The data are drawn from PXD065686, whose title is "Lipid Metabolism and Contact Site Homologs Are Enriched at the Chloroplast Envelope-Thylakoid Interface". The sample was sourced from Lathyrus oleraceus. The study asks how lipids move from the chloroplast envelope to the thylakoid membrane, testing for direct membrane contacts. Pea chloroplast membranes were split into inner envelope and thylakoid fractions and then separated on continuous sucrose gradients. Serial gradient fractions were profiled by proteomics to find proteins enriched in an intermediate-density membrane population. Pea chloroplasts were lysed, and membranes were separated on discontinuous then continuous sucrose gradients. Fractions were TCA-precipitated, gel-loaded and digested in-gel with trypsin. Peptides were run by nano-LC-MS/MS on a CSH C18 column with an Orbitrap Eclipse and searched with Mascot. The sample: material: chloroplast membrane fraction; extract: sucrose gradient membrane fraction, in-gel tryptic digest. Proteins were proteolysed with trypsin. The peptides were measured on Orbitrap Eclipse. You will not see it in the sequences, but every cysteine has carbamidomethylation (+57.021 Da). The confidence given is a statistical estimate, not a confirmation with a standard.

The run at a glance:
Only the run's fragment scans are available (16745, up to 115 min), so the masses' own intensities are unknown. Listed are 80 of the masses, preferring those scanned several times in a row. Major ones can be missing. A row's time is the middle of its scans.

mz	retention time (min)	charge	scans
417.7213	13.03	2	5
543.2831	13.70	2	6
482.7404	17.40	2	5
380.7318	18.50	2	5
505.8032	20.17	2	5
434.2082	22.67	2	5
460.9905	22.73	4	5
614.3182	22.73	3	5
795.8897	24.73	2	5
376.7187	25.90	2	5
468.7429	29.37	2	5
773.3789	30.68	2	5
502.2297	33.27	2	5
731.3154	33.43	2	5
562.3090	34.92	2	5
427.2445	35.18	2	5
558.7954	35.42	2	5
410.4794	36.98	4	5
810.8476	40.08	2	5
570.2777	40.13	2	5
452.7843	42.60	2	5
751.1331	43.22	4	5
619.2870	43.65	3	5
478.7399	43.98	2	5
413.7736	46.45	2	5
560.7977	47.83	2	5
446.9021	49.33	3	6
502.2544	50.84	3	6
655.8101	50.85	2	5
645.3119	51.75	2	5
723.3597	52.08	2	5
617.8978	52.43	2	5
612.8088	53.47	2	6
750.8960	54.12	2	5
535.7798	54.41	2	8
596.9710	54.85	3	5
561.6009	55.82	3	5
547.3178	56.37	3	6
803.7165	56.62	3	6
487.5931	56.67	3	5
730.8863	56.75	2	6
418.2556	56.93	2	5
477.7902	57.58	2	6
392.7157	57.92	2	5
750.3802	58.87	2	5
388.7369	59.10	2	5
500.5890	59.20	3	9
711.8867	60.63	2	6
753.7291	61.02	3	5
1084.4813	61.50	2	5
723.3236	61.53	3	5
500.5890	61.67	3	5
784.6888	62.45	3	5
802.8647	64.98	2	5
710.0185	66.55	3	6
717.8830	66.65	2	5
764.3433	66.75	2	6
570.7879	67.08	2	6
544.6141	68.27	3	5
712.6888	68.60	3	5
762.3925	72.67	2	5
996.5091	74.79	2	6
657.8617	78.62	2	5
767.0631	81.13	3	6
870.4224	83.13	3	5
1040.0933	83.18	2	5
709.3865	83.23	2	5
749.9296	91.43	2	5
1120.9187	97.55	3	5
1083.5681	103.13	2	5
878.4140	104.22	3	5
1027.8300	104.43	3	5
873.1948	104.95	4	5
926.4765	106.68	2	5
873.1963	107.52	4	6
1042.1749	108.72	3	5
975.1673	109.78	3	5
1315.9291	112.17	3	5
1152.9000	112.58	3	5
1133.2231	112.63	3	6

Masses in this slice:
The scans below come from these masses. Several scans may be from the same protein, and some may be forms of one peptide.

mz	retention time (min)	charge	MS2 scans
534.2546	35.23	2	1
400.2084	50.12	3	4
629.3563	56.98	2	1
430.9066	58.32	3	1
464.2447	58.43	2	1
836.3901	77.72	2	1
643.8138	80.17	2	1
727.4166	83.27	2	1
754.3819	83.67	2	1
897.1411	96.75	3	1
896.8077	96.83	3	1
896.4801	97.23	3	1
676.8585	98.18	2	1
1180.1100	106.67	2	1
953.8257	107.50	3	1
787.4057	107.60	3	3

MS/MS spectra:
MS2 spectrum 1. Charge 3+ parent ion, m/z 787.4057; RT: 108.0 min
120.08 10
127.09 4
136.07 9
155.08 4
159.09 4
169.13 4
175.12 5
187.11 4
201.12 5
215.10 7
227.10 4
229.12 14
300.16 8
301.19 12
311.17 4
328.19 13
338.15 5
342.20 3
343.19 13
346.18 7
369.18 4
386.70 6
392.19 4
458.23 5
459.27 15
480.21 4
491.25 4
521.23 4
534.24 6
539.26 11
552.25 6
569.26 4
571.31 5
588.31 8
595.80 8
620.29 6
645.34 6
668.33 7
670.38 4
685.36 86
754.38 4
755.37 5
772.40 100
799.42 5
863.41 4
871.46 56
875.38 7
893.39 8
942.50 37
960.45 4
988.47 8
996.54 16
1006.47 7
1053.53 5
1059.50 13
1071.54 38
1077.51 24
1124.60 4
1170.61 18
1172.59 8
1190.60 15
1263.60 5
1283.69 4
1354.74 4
Suggested sequence: VDLYEN[Deamidated]GTIAIVEAVSPELGNR
Estimated confidence: 95%
Not ruled out: n/a
Source protein: ATP-dependent zinc metalloprotease FTSH 2 (KIW84_072256, A0A9D4ZU44)
Interpreted peaks: y1 = 175.12; y3 = 346.18; y4 = 459.27; y5 = 588.31; y6 = 685.36; y6(2+) = 343.19; y7 = 772.40; y7(2+) = 386.70; y8 = 871.46; y9 = 942.50; y10 = 1071.54; y11 = 1170.61; y12 = 1283.69; y13 = 1354.74; b2 = 215.10; b3 = 328.19; b4 = 491.25; b5 = 620.29; b8 = 893.39; b9 = 1006.47; b10 = 1077.51; b11 = 1190.60; y6-17 = 668.33; y7-18 = 754.38; y7-17 = 755.37; y10-18 = 1053.53; b8-18 = 875.38; b9-18 = 988.47; b10-18 = 1059.50; b11-18 = 1172.59; a2 = 187.11; DL-28 internal = 201.12; PE internal = 227.10; DL internal = 229.12; VEA internal = 300.16; IVE internal = 342.20; imm. Y = 136.07

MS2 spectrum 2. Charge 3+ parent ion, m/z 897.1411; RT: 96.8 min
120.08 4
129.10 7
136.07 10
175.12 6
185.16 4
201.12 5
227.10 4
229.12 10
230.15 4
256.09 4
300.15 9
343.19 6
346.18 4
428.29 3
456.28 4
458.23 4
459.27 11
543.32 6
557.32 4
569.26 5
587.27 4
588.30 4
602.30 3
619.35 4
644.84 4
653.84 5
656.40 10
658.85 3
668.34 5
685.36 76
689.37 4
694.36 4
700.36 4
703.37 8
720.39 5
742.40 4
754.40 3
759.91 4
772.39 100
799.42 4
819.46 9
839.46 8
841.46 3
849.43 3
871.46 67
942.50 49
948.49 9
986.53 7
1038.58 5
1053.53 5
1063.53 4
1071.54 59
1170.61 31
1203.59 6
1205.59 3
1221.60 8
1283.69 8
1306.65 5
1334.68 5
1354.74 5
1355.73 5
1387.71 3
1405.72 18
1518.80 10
Suggested sequence: VTKVDLYEN[Deamidated]GTIAIVEAVSPELGNR via the M+1 peak
Estimated confidence: 90%
Not ruled out: n/a
Source protein: ATP-dependent zinc metalloprotease FTSH 2 (KIW84_072256, A0A9D4ZU44)
Interpreted peaks: y1 = 175.12; y3 = 346.18; y4 = 459.27; y5 = 588.30; y6 = 685.36; y6(2+) = 343.19; y7 = 772.39; y8 = 871.46; y9 = 942.50; y10 = 1071.54; y11 = 1170.61; y12 = 1283.69; y13 = 1354.74; b2 = 201.12; b4 = 428.29; b5 = 543.32; b6 = 656.40; b7 = 819.46; b8 = 948.49; b9 = 1063.53; b11 = 1221.60; b12 = 1334.68; b13 = 1405.72; b13(2+) = 703.37; b14 = 1518.80; b14(2+) = 759.91; y6-17 = 668.34; y10-18 = 1053.53; b11-18 = 1203.59; b11-18(2+) = 602.30; b12-18(2+) = 658.85; b13-18 = 1387.71; b13-18(2+) = 694.36; PE internal = 227.10; DL internal = 229.12; TK internal = 230.15; VEA internal = 300.15; KVDL internal = 456.28; imm. Y = 136.07

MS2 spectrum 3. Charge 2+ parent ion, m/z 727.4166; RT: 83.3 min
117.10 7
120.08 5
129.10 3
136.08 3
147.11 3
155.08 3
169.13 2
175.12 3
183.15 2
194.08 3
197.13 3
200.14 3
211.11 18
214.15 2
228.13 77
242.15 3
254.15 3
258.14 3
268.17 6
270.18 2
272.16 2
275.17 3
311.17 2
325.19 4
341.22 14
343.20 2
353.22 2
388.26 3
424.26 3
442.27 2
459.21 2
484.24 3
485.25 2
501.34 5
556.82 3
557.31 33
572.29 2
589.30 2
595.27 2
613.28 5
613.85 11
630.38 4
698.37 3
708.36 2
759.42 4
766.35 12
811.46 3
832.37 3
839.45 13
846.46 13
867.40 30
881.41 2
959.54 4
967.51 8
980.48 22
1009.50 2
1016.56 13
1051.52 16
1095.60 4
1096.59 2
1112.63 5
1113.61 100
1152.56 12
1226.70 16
Suggested sequence: VQLPGLSQ[Deamidated]ELLQK
Estimated confidence: 99%
Not ruled out: n/a
Source protein: ATP-dependent zinc metalloprotease FTSH 2 (KIW84_072256, A0A9D4ZU44)
Interpreted peaks: y1 = 147.11; y2 = 275.17; y3 = 388.26; y4 = 501.34; y5 = 630.38; y6 = 759.42; y7 = 846.46; y8 = 959.54; y9 = 1016.56; y10 = 1113.61; y10(2+) = 557.31; y11 = 1226.70; y11(2+) = 613.85; b2 = 228.13; b3 = 341.22; y1-18 = 129.10; y2-17 = 258.14; y10-18 = 1095.60; y10-17 = 1096.59; b2-17 = 211.11; a2 = 200.14; PG internal = 155.08; QL-28 internal = 214.15; QL internal = 242.15; LPG internal = 268.17; LSQ[Deamidated]E internal = 459.21; PGLSQ[Deamidated] internal = 484.24; PGLSQ[Deamidated]E internal = 613.28

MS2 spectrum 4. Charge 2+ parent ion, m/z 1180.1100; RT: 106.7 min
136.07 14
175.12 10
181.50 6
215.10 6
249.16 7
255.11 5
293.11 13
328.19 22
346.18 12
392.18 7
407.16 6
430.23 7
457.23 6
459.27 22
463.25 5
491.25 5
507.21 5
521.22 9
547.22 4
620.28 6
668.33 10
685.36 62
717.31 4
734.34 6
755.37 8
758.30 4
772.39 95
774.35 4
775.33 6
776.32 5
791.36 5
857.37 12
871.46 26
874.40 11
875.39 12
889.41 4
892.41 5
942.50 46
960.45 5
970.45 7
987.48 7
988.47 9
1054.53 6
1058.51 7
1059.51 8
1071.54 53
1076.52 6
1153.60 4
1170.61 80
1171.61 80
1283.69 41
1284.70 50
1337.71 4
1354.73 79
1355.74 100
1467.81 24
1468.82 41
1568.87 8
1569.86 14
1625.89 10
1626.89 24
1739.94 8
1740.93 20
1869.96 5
Against scan 1, this peptide measures about 0.99 Da lighter. The peaks in common include scan 1's y6, y7, y8, y9, y10, y11, y12 and y13. Shifted by that mass: that scan's b8 to 892.41, b10 to 1076.52.
Suggested sequence: VDLYENGTIAIVEAVSPELGNR
Estimated confidence: 99%
Not ruled out: n/a
Source protein: ATP-dependent zinc metalloprotease FTSH 2 (KIW84_072256, A0A9D4ZU44)
Interpreted peaks: y1 = 175.12; y3 = 346.18; y4 = 459.27; y6 = 685.36; y7 = 772.39; y8 = 871.46; y9 = 942.50; y10 = 1071.54; y11 = 1170.61; y12 = 1283.69; y13 = 1354.73; y14 = 1467.81; y15 = 1568.87; y16 = 1625.89; y17 = 1739.94; b2 = 215.10; b3 = 328.19; b4 = 491.25; b5 = 620.28; b6 = 734.34; b7 = 791.36; b8 = 892.41; b10 = 1076.52; y6-17 = 668.33; y7-17 = 755.37; y10-17 = 1054.53; y13-17 = 1337.71; b6-17 = 717.31; b8-18 = 874.40; b9-18 = 987.48; b10-18 = 1058.51; a4 = 463.25; YE internal = 293.11; DLY internal = 392.18; YEN internal = 407.16; DLYE internal = 521.22; imm. Y = 136.07; b9-18 13C = 988.47; b10-18 13C = 1059.51; y11 13C = 1171.61; y12 13C = 1284.70; y13 13C = 1355.74; y14 13C = 1468.82; y15 13C = 1569.86

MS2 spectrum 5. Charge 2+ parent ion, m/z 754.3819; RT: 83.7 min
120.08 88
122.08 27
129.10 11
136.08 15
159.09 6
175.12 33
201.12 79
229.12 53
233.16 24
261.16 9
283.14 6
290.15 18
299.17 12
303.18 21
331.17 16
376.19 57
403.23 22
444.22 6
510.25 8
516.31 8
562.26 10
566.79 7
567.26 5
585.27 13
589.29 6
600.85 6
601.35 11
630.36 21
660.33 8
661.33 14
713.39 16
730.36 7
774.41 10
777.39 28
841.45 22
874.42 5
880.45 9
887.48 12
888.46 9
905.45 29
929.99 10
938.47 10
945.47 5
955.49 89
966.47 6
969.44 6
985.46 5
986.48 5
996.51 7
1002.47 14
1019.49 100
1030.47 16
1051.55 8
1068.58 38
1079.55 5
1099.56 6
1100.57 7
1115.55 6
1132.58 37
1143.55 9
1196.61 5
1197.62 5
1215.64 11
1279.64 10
Suggested sequence: DLFINQM[Oxidation]NLLDR
Estimated confidence: 99%
Not ruled out: n/a
Source protein: magnesium chelatase (KIW84_062817, A0A9D4W9D3)
Interpreted peaks: y1 = 175.12; y2 = 290.15; y3 = 403.23; y4 = 516.31; y5 = 630.36; y6 = 777.39; y7 = 905.45; y8 = 1019.49; y8(2+) = 510.25; y9 = 1132.58; y9(2+) = 566.79; y10 = 1279.64; b2 = 229.12; b3 = 376.19; y6-64 = 713.39; y7-64 = 841.45; y7-18(2+) = 444.22; y8-64 = 955.49; y8-17 = 1002.47; y9-64 = 1068.58; y9-17 = 1115.55; y10-64 = 1215.64; a2 = 201.12; LF-28 internal = 233.16; LF internal = 261.16; imm. F = 120.08

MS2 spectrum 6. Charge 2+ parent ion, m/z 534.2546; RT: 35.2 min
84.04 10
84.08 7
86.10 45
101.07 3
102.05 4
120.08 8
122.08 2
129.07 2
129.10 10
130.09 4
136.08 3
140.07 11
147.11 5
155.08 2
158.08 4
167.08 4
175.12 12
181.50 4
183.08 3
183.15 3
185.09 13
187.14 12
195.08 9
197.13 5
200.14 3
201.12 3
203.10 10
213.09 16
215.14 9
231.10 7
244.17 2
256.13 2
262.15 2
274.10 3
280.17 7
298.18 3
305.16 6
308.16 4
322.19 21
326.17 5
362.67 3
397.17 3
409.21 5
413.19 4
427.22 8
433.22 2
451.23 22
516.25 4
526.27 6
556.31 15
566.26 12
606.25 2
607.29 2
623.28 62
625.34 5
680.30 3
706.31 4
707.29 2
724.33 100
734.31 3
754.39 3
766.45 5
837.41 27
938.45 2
Suggested sequence: ETITGDEFR
Estimated confidence: 99%
Not ruled out: n/a
Source protein: a variant or close relative of ATP-dependent zinc metalloprotease FTSH 2 (KIW84_072256, A0A9D4ZU44)
Interpreted peaks: y1 = 175.12; y2 = 322.19; y3 = 451.23; y4 = 566.26; y5 = 623.28; y6 = 724.33; y6(2+) = 362.67; y7 = 837.41; y8 = 938.45; b2 = 231.10; y2-17 = 305.16; y3-18 = 433.22; y5-17 = 606.25; y6-18 = 706.31; y6-17 = 707.29; b2-18 = 213.09; b3-18 = 326.17; b4-18 = 427.22; a1 = 102.05; a2 = 203.10; TI-28 internal = 187.14; TI-18 internal = 197.13; TI internal = 215.14; TGD internal = 274.10; imm. E-18 = 84.04; imm. L/I = 86.10; imm. F = 120.08

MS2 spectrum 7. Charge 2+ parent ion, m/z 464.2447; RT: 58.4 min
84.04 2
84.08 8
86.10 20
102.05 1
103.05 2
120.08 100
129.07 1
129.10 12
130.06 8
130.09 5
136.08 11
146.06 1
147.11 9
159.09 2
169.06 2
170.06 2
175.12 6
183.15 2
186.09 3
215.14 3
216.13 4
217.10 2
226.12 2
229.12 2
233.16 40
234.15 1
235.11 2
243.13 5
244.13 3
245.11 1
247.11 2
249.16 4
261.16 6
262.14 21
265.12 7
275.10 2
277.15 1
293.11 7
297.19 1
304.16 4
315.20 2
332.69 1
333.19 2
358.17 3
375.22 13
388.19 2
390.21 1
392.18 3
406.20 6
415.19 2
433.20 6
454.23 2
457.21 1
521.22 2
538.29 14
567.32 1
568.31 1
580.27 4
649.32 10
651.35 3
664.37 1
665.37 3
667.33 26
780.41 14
Suggested sequence: FLEYLDK
Estimated confidence: 99%
Not ruled out: n/a
Source protein: ATP-dependent zinc metalloprotease FTSH 2 (KIW84_072256, A0A9D4ZU44)
Interpreted peaks: y1 = 147.11; y2 = 262.14; y3 = 375.22; y4 = 538.29; y5 = 667.33; y6 = 780.41; b2 = 261.16; b3 = 390.21; y1-18 = 129.10; y1-17 = 130.09; y2-18 = 244.13; y2-17 = 245.11; y5-18 = 649.32; a2 = 233.16; LE-28 internal = 215.14; LD internal = 229.12; LE internal = 243.13; YL-28 internal = 249.16; EY-28 internal = 265.12; EY-18 internal = 275.10; YL internal = 277.15; EY internal = 293.11; LEY-18 internal = 388.19; YLD internal = 392.18; LEY internal = 406.20; EYLD internal = 521.22; imm. E-18 = 84.04; imm. K-17 = 84.08; imm. L/I = 86.10; imm. E = 102.05; imm. F = 120.08; imm. Y = 136.08

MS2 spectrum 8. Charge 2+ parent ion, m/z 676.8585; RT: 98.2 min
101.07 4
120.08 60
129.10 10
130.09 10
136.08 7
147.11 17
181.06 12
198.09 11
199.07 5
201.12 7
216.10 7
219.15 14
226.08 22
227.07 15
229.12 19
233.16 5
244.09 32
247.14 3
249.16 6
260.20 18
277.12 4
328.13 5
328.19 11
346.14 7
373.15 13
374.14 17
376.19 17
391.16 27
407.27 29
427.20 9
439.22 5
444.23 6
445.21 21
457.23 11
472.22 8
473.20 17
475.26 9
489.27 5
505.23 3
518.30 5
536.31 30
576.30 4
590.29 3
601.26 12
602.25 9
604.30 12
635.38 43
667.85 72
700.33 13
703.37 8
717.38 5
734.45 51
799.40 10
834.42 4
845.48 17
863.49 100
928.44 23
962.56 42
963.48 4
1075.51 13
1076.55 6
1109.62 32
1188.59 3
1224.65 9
Suggested sequence: QDFVEVVEFLK
Estimated confidence: 99%
Not ruled out: n/a
Source protein: a variant or close relative of ATP-dependent zinc metalloprotease FTSH 2 (KIW84_072256, A0A9D4ZU44)
Interpreted peaks: y1 = 147.11; y2 = 260.20; y3 = 407.27; y4 = 536.31; y5 = 635.38; y6 = 734.45; y7 = 863.49; y8 = 962.56; y9 = 1109.62; y10 = 1224.65; b2 = 244.09; b3 = 391.16; y1-18 = 129.10; y1-17 = 130.09; y4-18 = 518.30; y7-18 = 845.48; b2-18 = 226.08; b2-17 = 227.07; b3-18 = 373.15; b3-17 = 374.14; b4-18 = 472.22; b4-17 = 473.20; b5-18 = 601.26; b5-17 = 602.25; b6-18 = 700.33; b7-18 = 799.40; b8-18 = 928.44; b9-18 = 1075.51; b10-18 = 1188.59; a1 = 101.07; a2 = 216.10; precursor-18(2+) = 667.85; VE-28 internal = 201.12; FV-28 internal = 219.15; VE internal = 229.12; FV internal = 247.14; EF internal = 277.12; VEV internal = 328.19; FVE internal = 376.19; EVVE internal = 457.23; FVEV internal = 475.26; VEFL internal = 489.27; imm. F = 120.08

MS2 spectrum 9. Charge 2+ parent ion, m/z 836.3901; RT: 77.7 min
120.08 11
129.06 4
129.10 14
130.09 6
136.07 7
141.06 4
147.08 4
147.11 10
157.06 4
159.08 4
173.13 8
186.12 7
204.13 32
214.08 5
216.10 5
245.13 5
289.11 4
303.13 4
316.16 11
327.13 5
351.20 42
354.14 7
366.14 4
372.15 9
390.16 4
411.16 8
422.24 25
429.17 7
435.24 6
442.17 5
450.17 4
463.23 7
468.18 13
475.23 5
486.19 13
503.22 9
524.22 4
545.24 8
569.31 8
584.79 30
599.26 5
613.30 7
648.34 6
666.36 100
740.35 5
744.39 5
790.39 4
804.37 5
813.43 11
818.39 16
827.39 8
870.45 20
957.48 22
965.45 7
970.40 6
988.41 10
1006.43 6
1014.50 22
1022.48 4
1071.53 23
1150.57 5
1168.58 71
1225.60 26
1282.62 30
Suggested sequence: SSGGTGGPGGSGFPFAFGK
Estimated confidence: 99%
Not ruled out: n/a
Source protein: a variant or close relative of ATP-dependent zinc metalloprotease FTSH 2 (KIW84_072256, A0A9D4ZU44)
Interpreted peaks: y1 = 147.11; y2 = 204.13; y3 = 351.20; y4 = 422.24; y5 = 569.31; y6 = 666.36; y7 = 813.43; y8 = 870.45; y9 = 957.48; y10 = 1014.50; y11 = 1071.53; y12 = 1168.58; y12(2+) = 584.79; y13 = 1225.60; y13(2+) = 613.30; y14 = 1282.62; b4 = 289.11; b5 = 390.16; b13 = 1006.43; y1-18 = 129.10; y1-17 = 130.09; y2-18 = 186.12; y12-18 = 1150.57; y17-18(2+) = 740.35; b2-18 = 157.06; b3-18 = 214.08; b5-18 = 372.15; b6-18 = 429.17; b7-18 = 486.19; b13-18 = 988.41; a2 = 147.08; precursor-18(2+) = 827.39; GT-18 internal = 141.06; GT internal = 159.08; GGT internal = 216.10; FP internal = 245.13; SGGT internal = 303.13; PFA internal = 316.16; FPFA internal = 463.23; PGGSGF internal = 503.22; imm. F = 120.08

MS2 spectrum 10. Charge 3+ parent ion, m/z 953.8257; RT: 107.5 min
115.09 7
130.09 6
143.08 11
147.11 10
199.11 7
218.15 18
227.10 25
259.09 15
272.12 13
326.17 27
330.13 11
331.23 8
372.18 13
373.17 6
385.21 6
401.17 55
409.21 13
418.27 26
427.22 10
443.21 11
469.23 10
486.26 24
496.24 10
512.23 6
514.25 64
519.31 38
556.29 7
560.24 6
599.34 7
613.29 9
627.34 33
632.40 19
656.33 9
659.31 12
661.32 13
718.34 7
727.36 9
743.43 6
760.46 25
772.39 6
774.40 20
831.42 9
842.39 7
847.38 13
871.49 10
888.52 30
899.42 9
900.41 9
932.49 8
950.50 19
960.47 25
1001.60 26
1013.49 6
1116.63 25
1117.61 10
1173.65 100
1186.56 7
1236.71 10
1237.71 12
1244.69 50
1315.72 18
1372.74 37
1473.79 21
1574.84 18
Suggested sequence: AAEEIIFGEPEVTTGAAGDLQQITSLAK
Estimated confidence: 99%
Not ruled out: n/a
Source protein: a variant or close relative of ATP-dependent zinc metalloprotease FTSH 2 (KIW84_072256, A0A9D4ZU44)
Interpreted peaks: y1 = 147.11; y2 = 218.15; y3 = 331.23; y4 = 418.27; y5 = 519.31; y6 = 632.40; y7 = 760.46; y8 = 888.52; y9 = 1001.60; y10 = 1116.63; y11 = 1173.65; y12 = 1244.69; y13 = 1315.72; y14 = 1372.74; y15 = 1473.79; y16 = 1574.84; y19(2+) = 950.50; b2 = 143.08; b3 = 272.12; b4 = 401.17; b5 = 514.25; b6 = 627.34; b7 = 774.40; b8 = 831.42; b9 = 960.47; b11 = 1186.56; y1-17 = 130.09; y7-17 = 743.43; y8-17 = 871.49; b5-18 = 496.24; a2 = 115.09; a4 = 373.17; a5 = 486.26; a6 = 599.34; EP-28 internal = 199.11; EP internal = 227.10; EE internal = 259.09; PEV internal = 326.17; AEE internal = 330.13; EEI internal = 372.18; PEVT internal = 427.22; AEEI internal = 443.21

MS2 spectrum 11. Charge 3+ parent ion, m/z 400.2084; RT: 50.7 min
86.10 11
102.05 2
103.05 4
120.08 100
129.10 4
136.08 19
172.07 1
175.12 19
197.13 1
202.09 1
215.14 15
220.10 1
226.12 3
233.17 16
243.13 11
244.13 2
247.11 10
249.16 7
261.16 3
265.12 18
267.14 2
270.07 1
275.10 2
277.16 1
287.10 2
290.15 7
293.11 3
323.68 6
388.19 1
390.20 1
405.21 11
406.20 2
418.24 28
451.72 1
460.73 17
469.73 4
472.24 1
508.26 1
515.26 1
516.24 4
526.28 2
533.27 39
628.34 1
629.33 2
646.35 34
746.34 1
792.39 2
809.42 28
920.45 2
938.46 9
Compared with scan 7, the neutral mass is about 271.13 Da heavier. Shared peaks include that scan's b2 and b3. Moved by the same mass: scan 7's y1 to 418.24 (y3 here), y2 to 533.27 (y4 here), y3 to 646.35 (y5 here), y4 to 809.42 (y6 here), y5 to 938.46 (y7 here).
Suggested sequence: FLEYLDKDR
Estimated confidence: 99%
Not ruled out: n/a
Source protein: ATP-dependent zinc metalloprotease FTSH 2 (KIW84_072256, A0A9D4ZU44)
Interpreted peaks: y1 = 175.12; y2 = 290.15; y3 = 418.24; y4 = 533.27; y4(2+) = 267.14; y5 = 646.35; y5(2+) = 323.68; y6 = 809.42; y6(2+) = 405.21; y7 = 938.46; y7(2+) = 469.73; y8(2+) = 526.28; b2 = 261.16; b3 = 390.20; y4-18 = 515.26; y4-17 = 516.24; y5-18 = 628.34; y5-17 = 629.33; y6-17 = 792.39; y7-18 = 920.45; y7-18(2+) = 460.73; a2 = 233.17; LE-28 internal = 215.14; LE internal = 243.13; DK internal = 244.13; YL-28 internal = 249.16; EY-28 internal = 265.12; EY-18 internal = 275.10; YL internal = 277.16; EY internal = 293.11; LEY-18 internal = 388.19; LEY internal = 406.20; LDKD internal = 472.24; imm. L/I = 86.10; imm. E = 102.05; imm. F = 120.08; imm. Y = 136.08

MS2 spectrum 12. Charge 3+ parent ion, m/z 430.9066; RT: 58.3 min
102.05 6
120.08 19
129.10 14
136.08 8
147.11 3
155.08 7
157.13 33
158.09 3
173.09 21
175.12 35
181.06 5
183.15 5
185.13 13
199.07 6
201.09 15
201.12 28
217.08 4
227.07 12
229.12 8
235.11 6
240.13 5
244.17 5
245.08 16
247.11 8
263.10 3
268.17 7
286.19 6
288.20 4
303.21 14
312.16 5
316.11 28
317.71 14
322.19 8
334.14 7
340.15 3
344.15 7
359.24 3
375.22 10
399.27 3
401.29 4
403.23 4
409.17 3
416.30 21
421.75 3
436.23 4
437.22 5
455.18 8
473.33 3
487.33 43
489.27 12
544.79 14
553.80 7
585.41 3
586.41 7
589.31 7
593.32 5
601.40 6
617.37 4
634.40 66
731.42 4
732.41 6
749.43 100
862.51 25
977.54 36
Suggested sequence: LAEDIDFAIKR
Estimated confidence: 99%
Not ruled out: n/a
Source protein: a variant or close relative of ATP-dependent zinc metalloprotease FTSH 2 (KIW84_072256, A0A9D4ZU44)
Interpreted peaks: y1 = 175.12; y2 = 303.21; y3 = 416.30; y4 = 487.33; y4(2+) = 244.17; y5 = 634.40; y5(2+) = 317.71; y6 = 749.43; y6(2+) = 375.22; y7 = 862.51; y8 = 977.54; y8(2+) = 489.27; y9(2+) = 553.80; y10(2+) = 589.31; b2 = 185.13; y1-17 = 158.09; y2-17 = 286.19; y3-17 = 399.27; y5-17 = 617.37; y6-18 = 731.42; y6-17 = 732.41; y9-18(2+) = 544.79; a2 = 157.13; AE-28 internal = 173.09; AE internal = 201.09; DI-28 internal = 201.12; ED-28 internal = 217.08; ED-18 internal = 227.07; DI internal = 229.12; DF-28 internal = 235.11; ED internal = 245.08; DF internal = 263.10; AED internal = 316.11; DFA internal = 334.14; DID internal = 344.15; imm. E = 102.05; imm. F = 120.08

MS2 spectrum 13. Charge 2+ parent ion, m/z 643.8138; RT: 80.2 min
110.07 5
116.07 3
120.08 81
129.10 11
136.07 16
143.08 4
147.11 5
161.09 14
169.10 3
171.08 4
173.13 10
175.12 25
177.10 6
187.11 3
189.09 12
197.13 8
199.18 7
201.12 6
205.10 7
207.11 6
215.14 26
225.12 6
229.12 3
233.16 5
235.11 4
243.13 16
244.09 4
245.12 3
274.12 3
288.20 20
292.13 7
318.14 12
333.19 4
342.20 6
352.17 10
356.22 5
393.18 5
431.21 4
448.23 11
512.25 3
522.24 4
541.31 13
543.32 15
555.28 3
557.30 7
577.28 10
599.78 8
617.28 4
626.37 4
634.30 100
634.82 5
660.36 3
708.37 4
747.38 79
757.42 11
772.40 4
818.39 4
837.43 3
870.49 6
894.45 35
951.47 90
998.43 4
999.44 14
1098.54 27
Suggested sequence: TSFGFLGECLR
Estimated confidence: 99%
Not ruled out: n/a
Source protein: magnesium chelatase (KIW84_062817, A0A9D4W9D3)
Interpreted peaks: y1 = 175.12; y2 = 288.20; y3 = 448.23; y4 = 577.28; y5 = 634.30; y6 = 747.38; y7 = 894.45; y8 = 951.47; y9 = 1098.54; b2 = 189.09; b4 = 393.18; y3-17 = 431.21; y5-17 = 617.28; b2-18 = 171.08; b3-18 = 318.14; b5-18 = 522.24; a2 = 161.09; FG-28 internal = 177.10; FG internal = 205.10; SF-28 internal = 207.11; SF internal = 235.11; SFG-18 internal = 274.12; SFG internal = 292.13; FGF internal = 352.17; imm. F = 120.08

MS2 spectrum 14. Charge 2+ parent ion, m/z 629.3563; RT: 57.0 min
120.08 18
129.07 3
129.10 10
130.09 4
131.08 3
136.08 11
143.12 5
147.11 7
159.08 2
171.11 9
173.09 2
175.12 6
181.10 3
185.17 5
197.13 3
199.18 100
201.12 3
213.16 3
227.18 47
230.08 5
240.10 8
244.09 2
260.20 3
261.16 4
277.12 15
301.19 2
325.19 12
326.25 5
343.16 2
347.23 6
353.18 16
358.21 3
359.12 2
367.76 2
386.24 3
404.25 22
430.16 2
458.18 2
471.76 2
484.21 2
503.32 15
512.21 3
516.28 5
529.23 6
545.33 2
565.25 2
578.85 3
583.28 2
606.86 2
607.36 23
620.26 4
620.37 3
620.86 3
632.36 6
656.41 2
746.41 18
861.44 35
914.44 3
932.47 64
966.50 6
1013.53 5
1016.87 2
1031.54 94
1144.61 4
Suggested sequence: LIVADNEVGSLK
Estimated confidence: 99%
Not ruled out: n/a
Source protein: magnesium chelatase (KIW84_062817, A0A9D4W9D3)
Interpreted peaks: y1 = 147.11; y2 = 260.20; y3 = 347.23; y4 = 404.25; y5 = 503.32; y6 = 632.36; y7 = 746.41; y8 = 861.44; y9 = 932.47; y10 = 1031.54; y10(2+) = 516.28; b2 = 227.18; b3 = 326.25; y1-18 = 129.10; y1-17 = 130.09; y4-18 = 386.24; y10-18 = 1013.53; a2 = 199.18; VA-28 internal = 143.12; VA internal = 171.11; IV-28 internal = 185.17; SL internal = 201.12; IV internal = 213.16; DN internal = 230.08; NE internal = 244.09; NEV internal = 343.16; ADNE internal = 430.16

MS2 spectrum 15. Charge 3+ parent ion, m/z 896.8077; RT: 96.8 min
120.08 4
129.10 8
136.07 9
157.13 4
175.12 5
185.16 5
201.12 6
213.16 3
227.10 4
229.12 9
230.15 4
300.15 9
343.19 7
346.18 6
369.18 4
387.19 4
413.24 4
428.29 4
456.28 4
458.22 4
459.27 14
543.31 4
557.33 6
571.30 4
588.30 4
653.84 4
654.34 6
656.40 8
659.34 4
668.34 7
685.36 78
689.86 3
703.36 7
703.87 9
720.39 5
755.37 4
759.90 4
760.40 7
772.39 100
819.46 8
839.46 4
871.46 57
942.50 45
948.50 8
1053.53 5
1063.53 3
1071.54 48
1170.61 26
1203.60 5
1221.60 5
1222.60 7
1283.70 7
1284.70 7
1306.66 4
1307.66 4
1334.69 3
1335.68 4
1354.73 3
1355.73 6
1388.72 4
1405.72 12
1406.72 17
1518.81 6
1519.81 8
Relative to scan 1, the neutral mass is about 328.21 Da heavier. The peaks in common include that scan's y6(2+), y7, y8, y9, y10, y11, y12 and y13. Moved by the same mass: that scan's b2 to 543.31 (b5 here), b3 to 656.40 (b6 here), b4 to 819.46 (b7 here), b5 to 948.50 (b8 here), b8 to 1221.60 (b11 here).
Suggested sequence: VTKVDLYEN[Deamidated]GTIAIVEAVSPELGNR
Estimated confidence: 99%
Not ruled out: n/a
Source protein: ATP-dependent zinc metalloprotease FTSH 2 (KIW84_072256, A0A9D4ZU44)
Interpreted peaks: y1 = 175.12; y3 = 346.18; y4 = 459.27; y5 = 588.30; y6 = 685.36; y6(2+) = 343.19; y7 = 772.39; y8 = 871.46; y9 = 942.50; y10 = 1071.54; y11 = 1170.61; y12 = 1283.70; y13 = 1354.73; b2 = 201.12; b4 = 428.29; b5 = 543.31; b6 = 656.40; b7 = 819.46; b8 = 948.50; b9 = 1063.53; b11 = 1221.60; b12 = 1334.69; b13 = 1405.72; b13(2+) = 703.36; b14 = 1518.81; b14(2+) = 759.90; y6-17 = 668.34; y7-17 = 755.37; y10-18 = 1053.53; b11-18 = 1203.60; IV-28 internal = 185.16; IV internal = 213.16; PE internal = 227.10; DL internal = 229.12; TK internal = 230.15; VEA internal = 300.15; N[Deamidated]GTI internal = 387.19; AIVE internal = 413.24; KVDL internal = 456.28; imm. Y = 136.07; b13(2+) 13C = 703.87; b14(2+) 13C = 760.40; b11 13C = 1222.60; y12 13C = 1284.70; b12 13C = 1335.68; y13 13C = 1355.73; b13 13C = 1406.72; b14 13C = 1519.81

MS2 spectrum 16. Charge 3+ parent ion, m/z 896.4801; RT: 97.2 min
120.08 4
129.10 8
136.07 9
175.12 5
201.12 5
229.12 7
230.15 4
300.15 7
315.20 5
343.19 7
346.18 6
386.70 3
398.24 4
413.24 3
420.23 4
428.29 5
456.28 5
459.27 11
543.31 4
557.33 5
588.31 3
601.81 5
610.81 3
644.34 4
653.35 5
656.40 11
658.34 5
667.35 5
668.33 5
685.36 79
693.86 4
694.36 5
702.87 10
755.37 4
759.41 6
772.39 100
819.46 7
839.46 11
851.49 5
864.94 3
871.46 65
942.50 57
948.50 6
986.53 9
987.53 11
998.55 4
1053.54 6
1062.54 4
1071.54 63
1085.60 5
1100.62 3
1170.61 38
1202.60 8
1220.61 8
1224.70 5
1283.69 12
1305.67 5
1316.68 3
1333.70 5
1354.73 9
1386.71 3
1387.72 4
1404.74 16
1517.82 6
Relative to scan 15, the neutral mass is about 0.98 Da lighter. Shared peaks include that scan's y6(2+), y7, y8, y9, y10, y11, y12 and y13. Moved by the same mass, divided by the ion's charge: scan 15's b9 to 1062.54, b11 to 1220.61, b12 to 1333.70, b13 to 1404.74, b13(2+) to 702.87.
Suggested sequence: VTKVDLYENGTIAIVEAVSPELGNR
Estimated confidence: 99%
Not ruled out: n/a
Source protein: ATP-dependent zinc metalloprotease FTSH 2 (KIW84_072256, A0A9D4ZU44)
Interpreted peaks: y1 = 175.12; y3 = 346.18; y4 = 459.27; y5 = 588.31; y6 = 685.36; y6(2+) = 343.19; y7 = 772.39; y7(2+) = 386.70; y8 = 871.46; y9 = 942.50; y10 = 1071.54; y11 = 1170.61; y12 = 1283.69; y13 = 1354.73; b2 = 201.12; b4 = 428.29; b5 = 543.31; b6 = 656.40; b7 = 819.46; b8 = 948.50; b9 = 1062.54; b11 = 1220.61; b11(2+) = 610.81; b12 = 1333.70; b12(2+) = 667.35; b13 = 1404.74; b13(2+) = 702.87; b14 = 1517.82; b14(2+) = 759.41; y6-17 = 668.33; y7-17 = 755.37; y10-18 = 1053.54; b11-18 = 1202.60; b11-18(2+) = 601.81; b12-17 = 1316.68; b12-18(2+) = 658.34; b13-18 = 1386.71; b13-17 = 1387.72; b13-18(2+) = 693.86; b13-17(2+) = 694.36; DL internal = 229.12; TK internal = 230.15; VEA internal = 300.15; AIVE internal = 413.24; KVDL internal = 456.28; imm. Y = 136.07

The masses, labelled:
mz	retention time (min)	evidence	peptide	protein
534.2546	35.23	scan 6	ETITGDEFR	a variant or close relative of ATP-dependent zinc metalloprotease FTSH 2 (A0A9D4ZU44)
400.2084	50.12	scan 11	FLEYLDKDR	ATP-dependent zinc metalloprotease FTSH 2 (A0A9D4ZU44)
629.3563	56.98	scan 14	LIVADNEVGSLK	magnesium chelatase (A0A9D4W9D3)
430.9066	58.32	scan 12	LAEDIDFAIKR	a variant or close relative of ATP-dependent zinc metalloprotease FTSH 2 (A0A9D4ZU44)
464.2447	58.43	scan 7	FLEYLDK	ATP-dependent zinc metalloprotease FTSH 2 (A0A9D4ZU44)
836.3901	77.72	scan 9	SSGGTGGPGGSGFPFAFGK	a variant or close relative of ATP-dependent zinc metalloprotease FTSH 2 (A0A9D4ZU44)
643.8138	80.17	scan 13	TSFGFLGECLR	magnesium chelatase (A0A9D4W9D3)
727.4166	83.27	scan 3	VQLPGLSQ[Deamidated]ELLQK	ATP-dependent zinc metalloprotease FTSH 2 (A0A9D4ZU44)
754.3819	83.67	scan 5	DLFINQM[Oxidation]NLLDR	magnesium chelatase (A0A9D4W9D3)
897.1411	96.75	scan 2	VTKVDLYEN[Deamidated]GTIAIVEAVSPELGNR via the M+1 peak	ATP-dependent zinc metalloprotease FTSH 2 (A0A9D4ZU44)
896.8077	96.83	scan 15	VTKVDLYEN[Deamidated]GTIAIVEAVSPELGNR	ATP-dependent zinc metalloprotease FTSH 2 (A0A9D4ZU44)
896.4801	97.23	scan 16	VTKVDLYENGTIAIVEAVSPELGNR	ATP-dependent zinc metalloprotease FTSH 2 (A0A9D4ZU44)
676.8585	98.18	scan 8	QDFVEVVEFLK	a variant or close relative of ATP-dependent zinc metalloprotease FTSH 2 (A0A9D4ZU44)
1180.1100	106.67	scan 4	VDLYENGTIAIVEAVSPELGNR	ATP-dependent zinc metalloprotease FTSH 2 (A0A9D4ZU44)
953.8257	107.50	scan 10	AAEEIIFGEPEVTTGAAGDLQQITSLAK	a variant or close relative of ATP-dependent zinc metalloprotease FTSH 2 (A0A9D4ZU44)
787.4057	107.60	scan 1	VDLYEN[Deamidated]GTIAIVEAVSPELGNR	ATP-dependent zinc metalloprotease FTSH 2 (A0A9D4ZU44)

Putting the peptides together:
- Scans 1, 2, 3, 4, 6, 7, 8, 9, 10, 11, 12, 15 and 16: 10 peptides of ATP-dependent zinc metalloprotease FTSH 2 (KIW84_072256, A0A9D4ZU44) or of its close relatives.
- Scans 5, 13 and 14: 3 peptides of magnesium chelatase (KIW84_062817, A0A9D4W9D3). These scans cover residues 939-961 and 1094-1105 of its 1383 residues.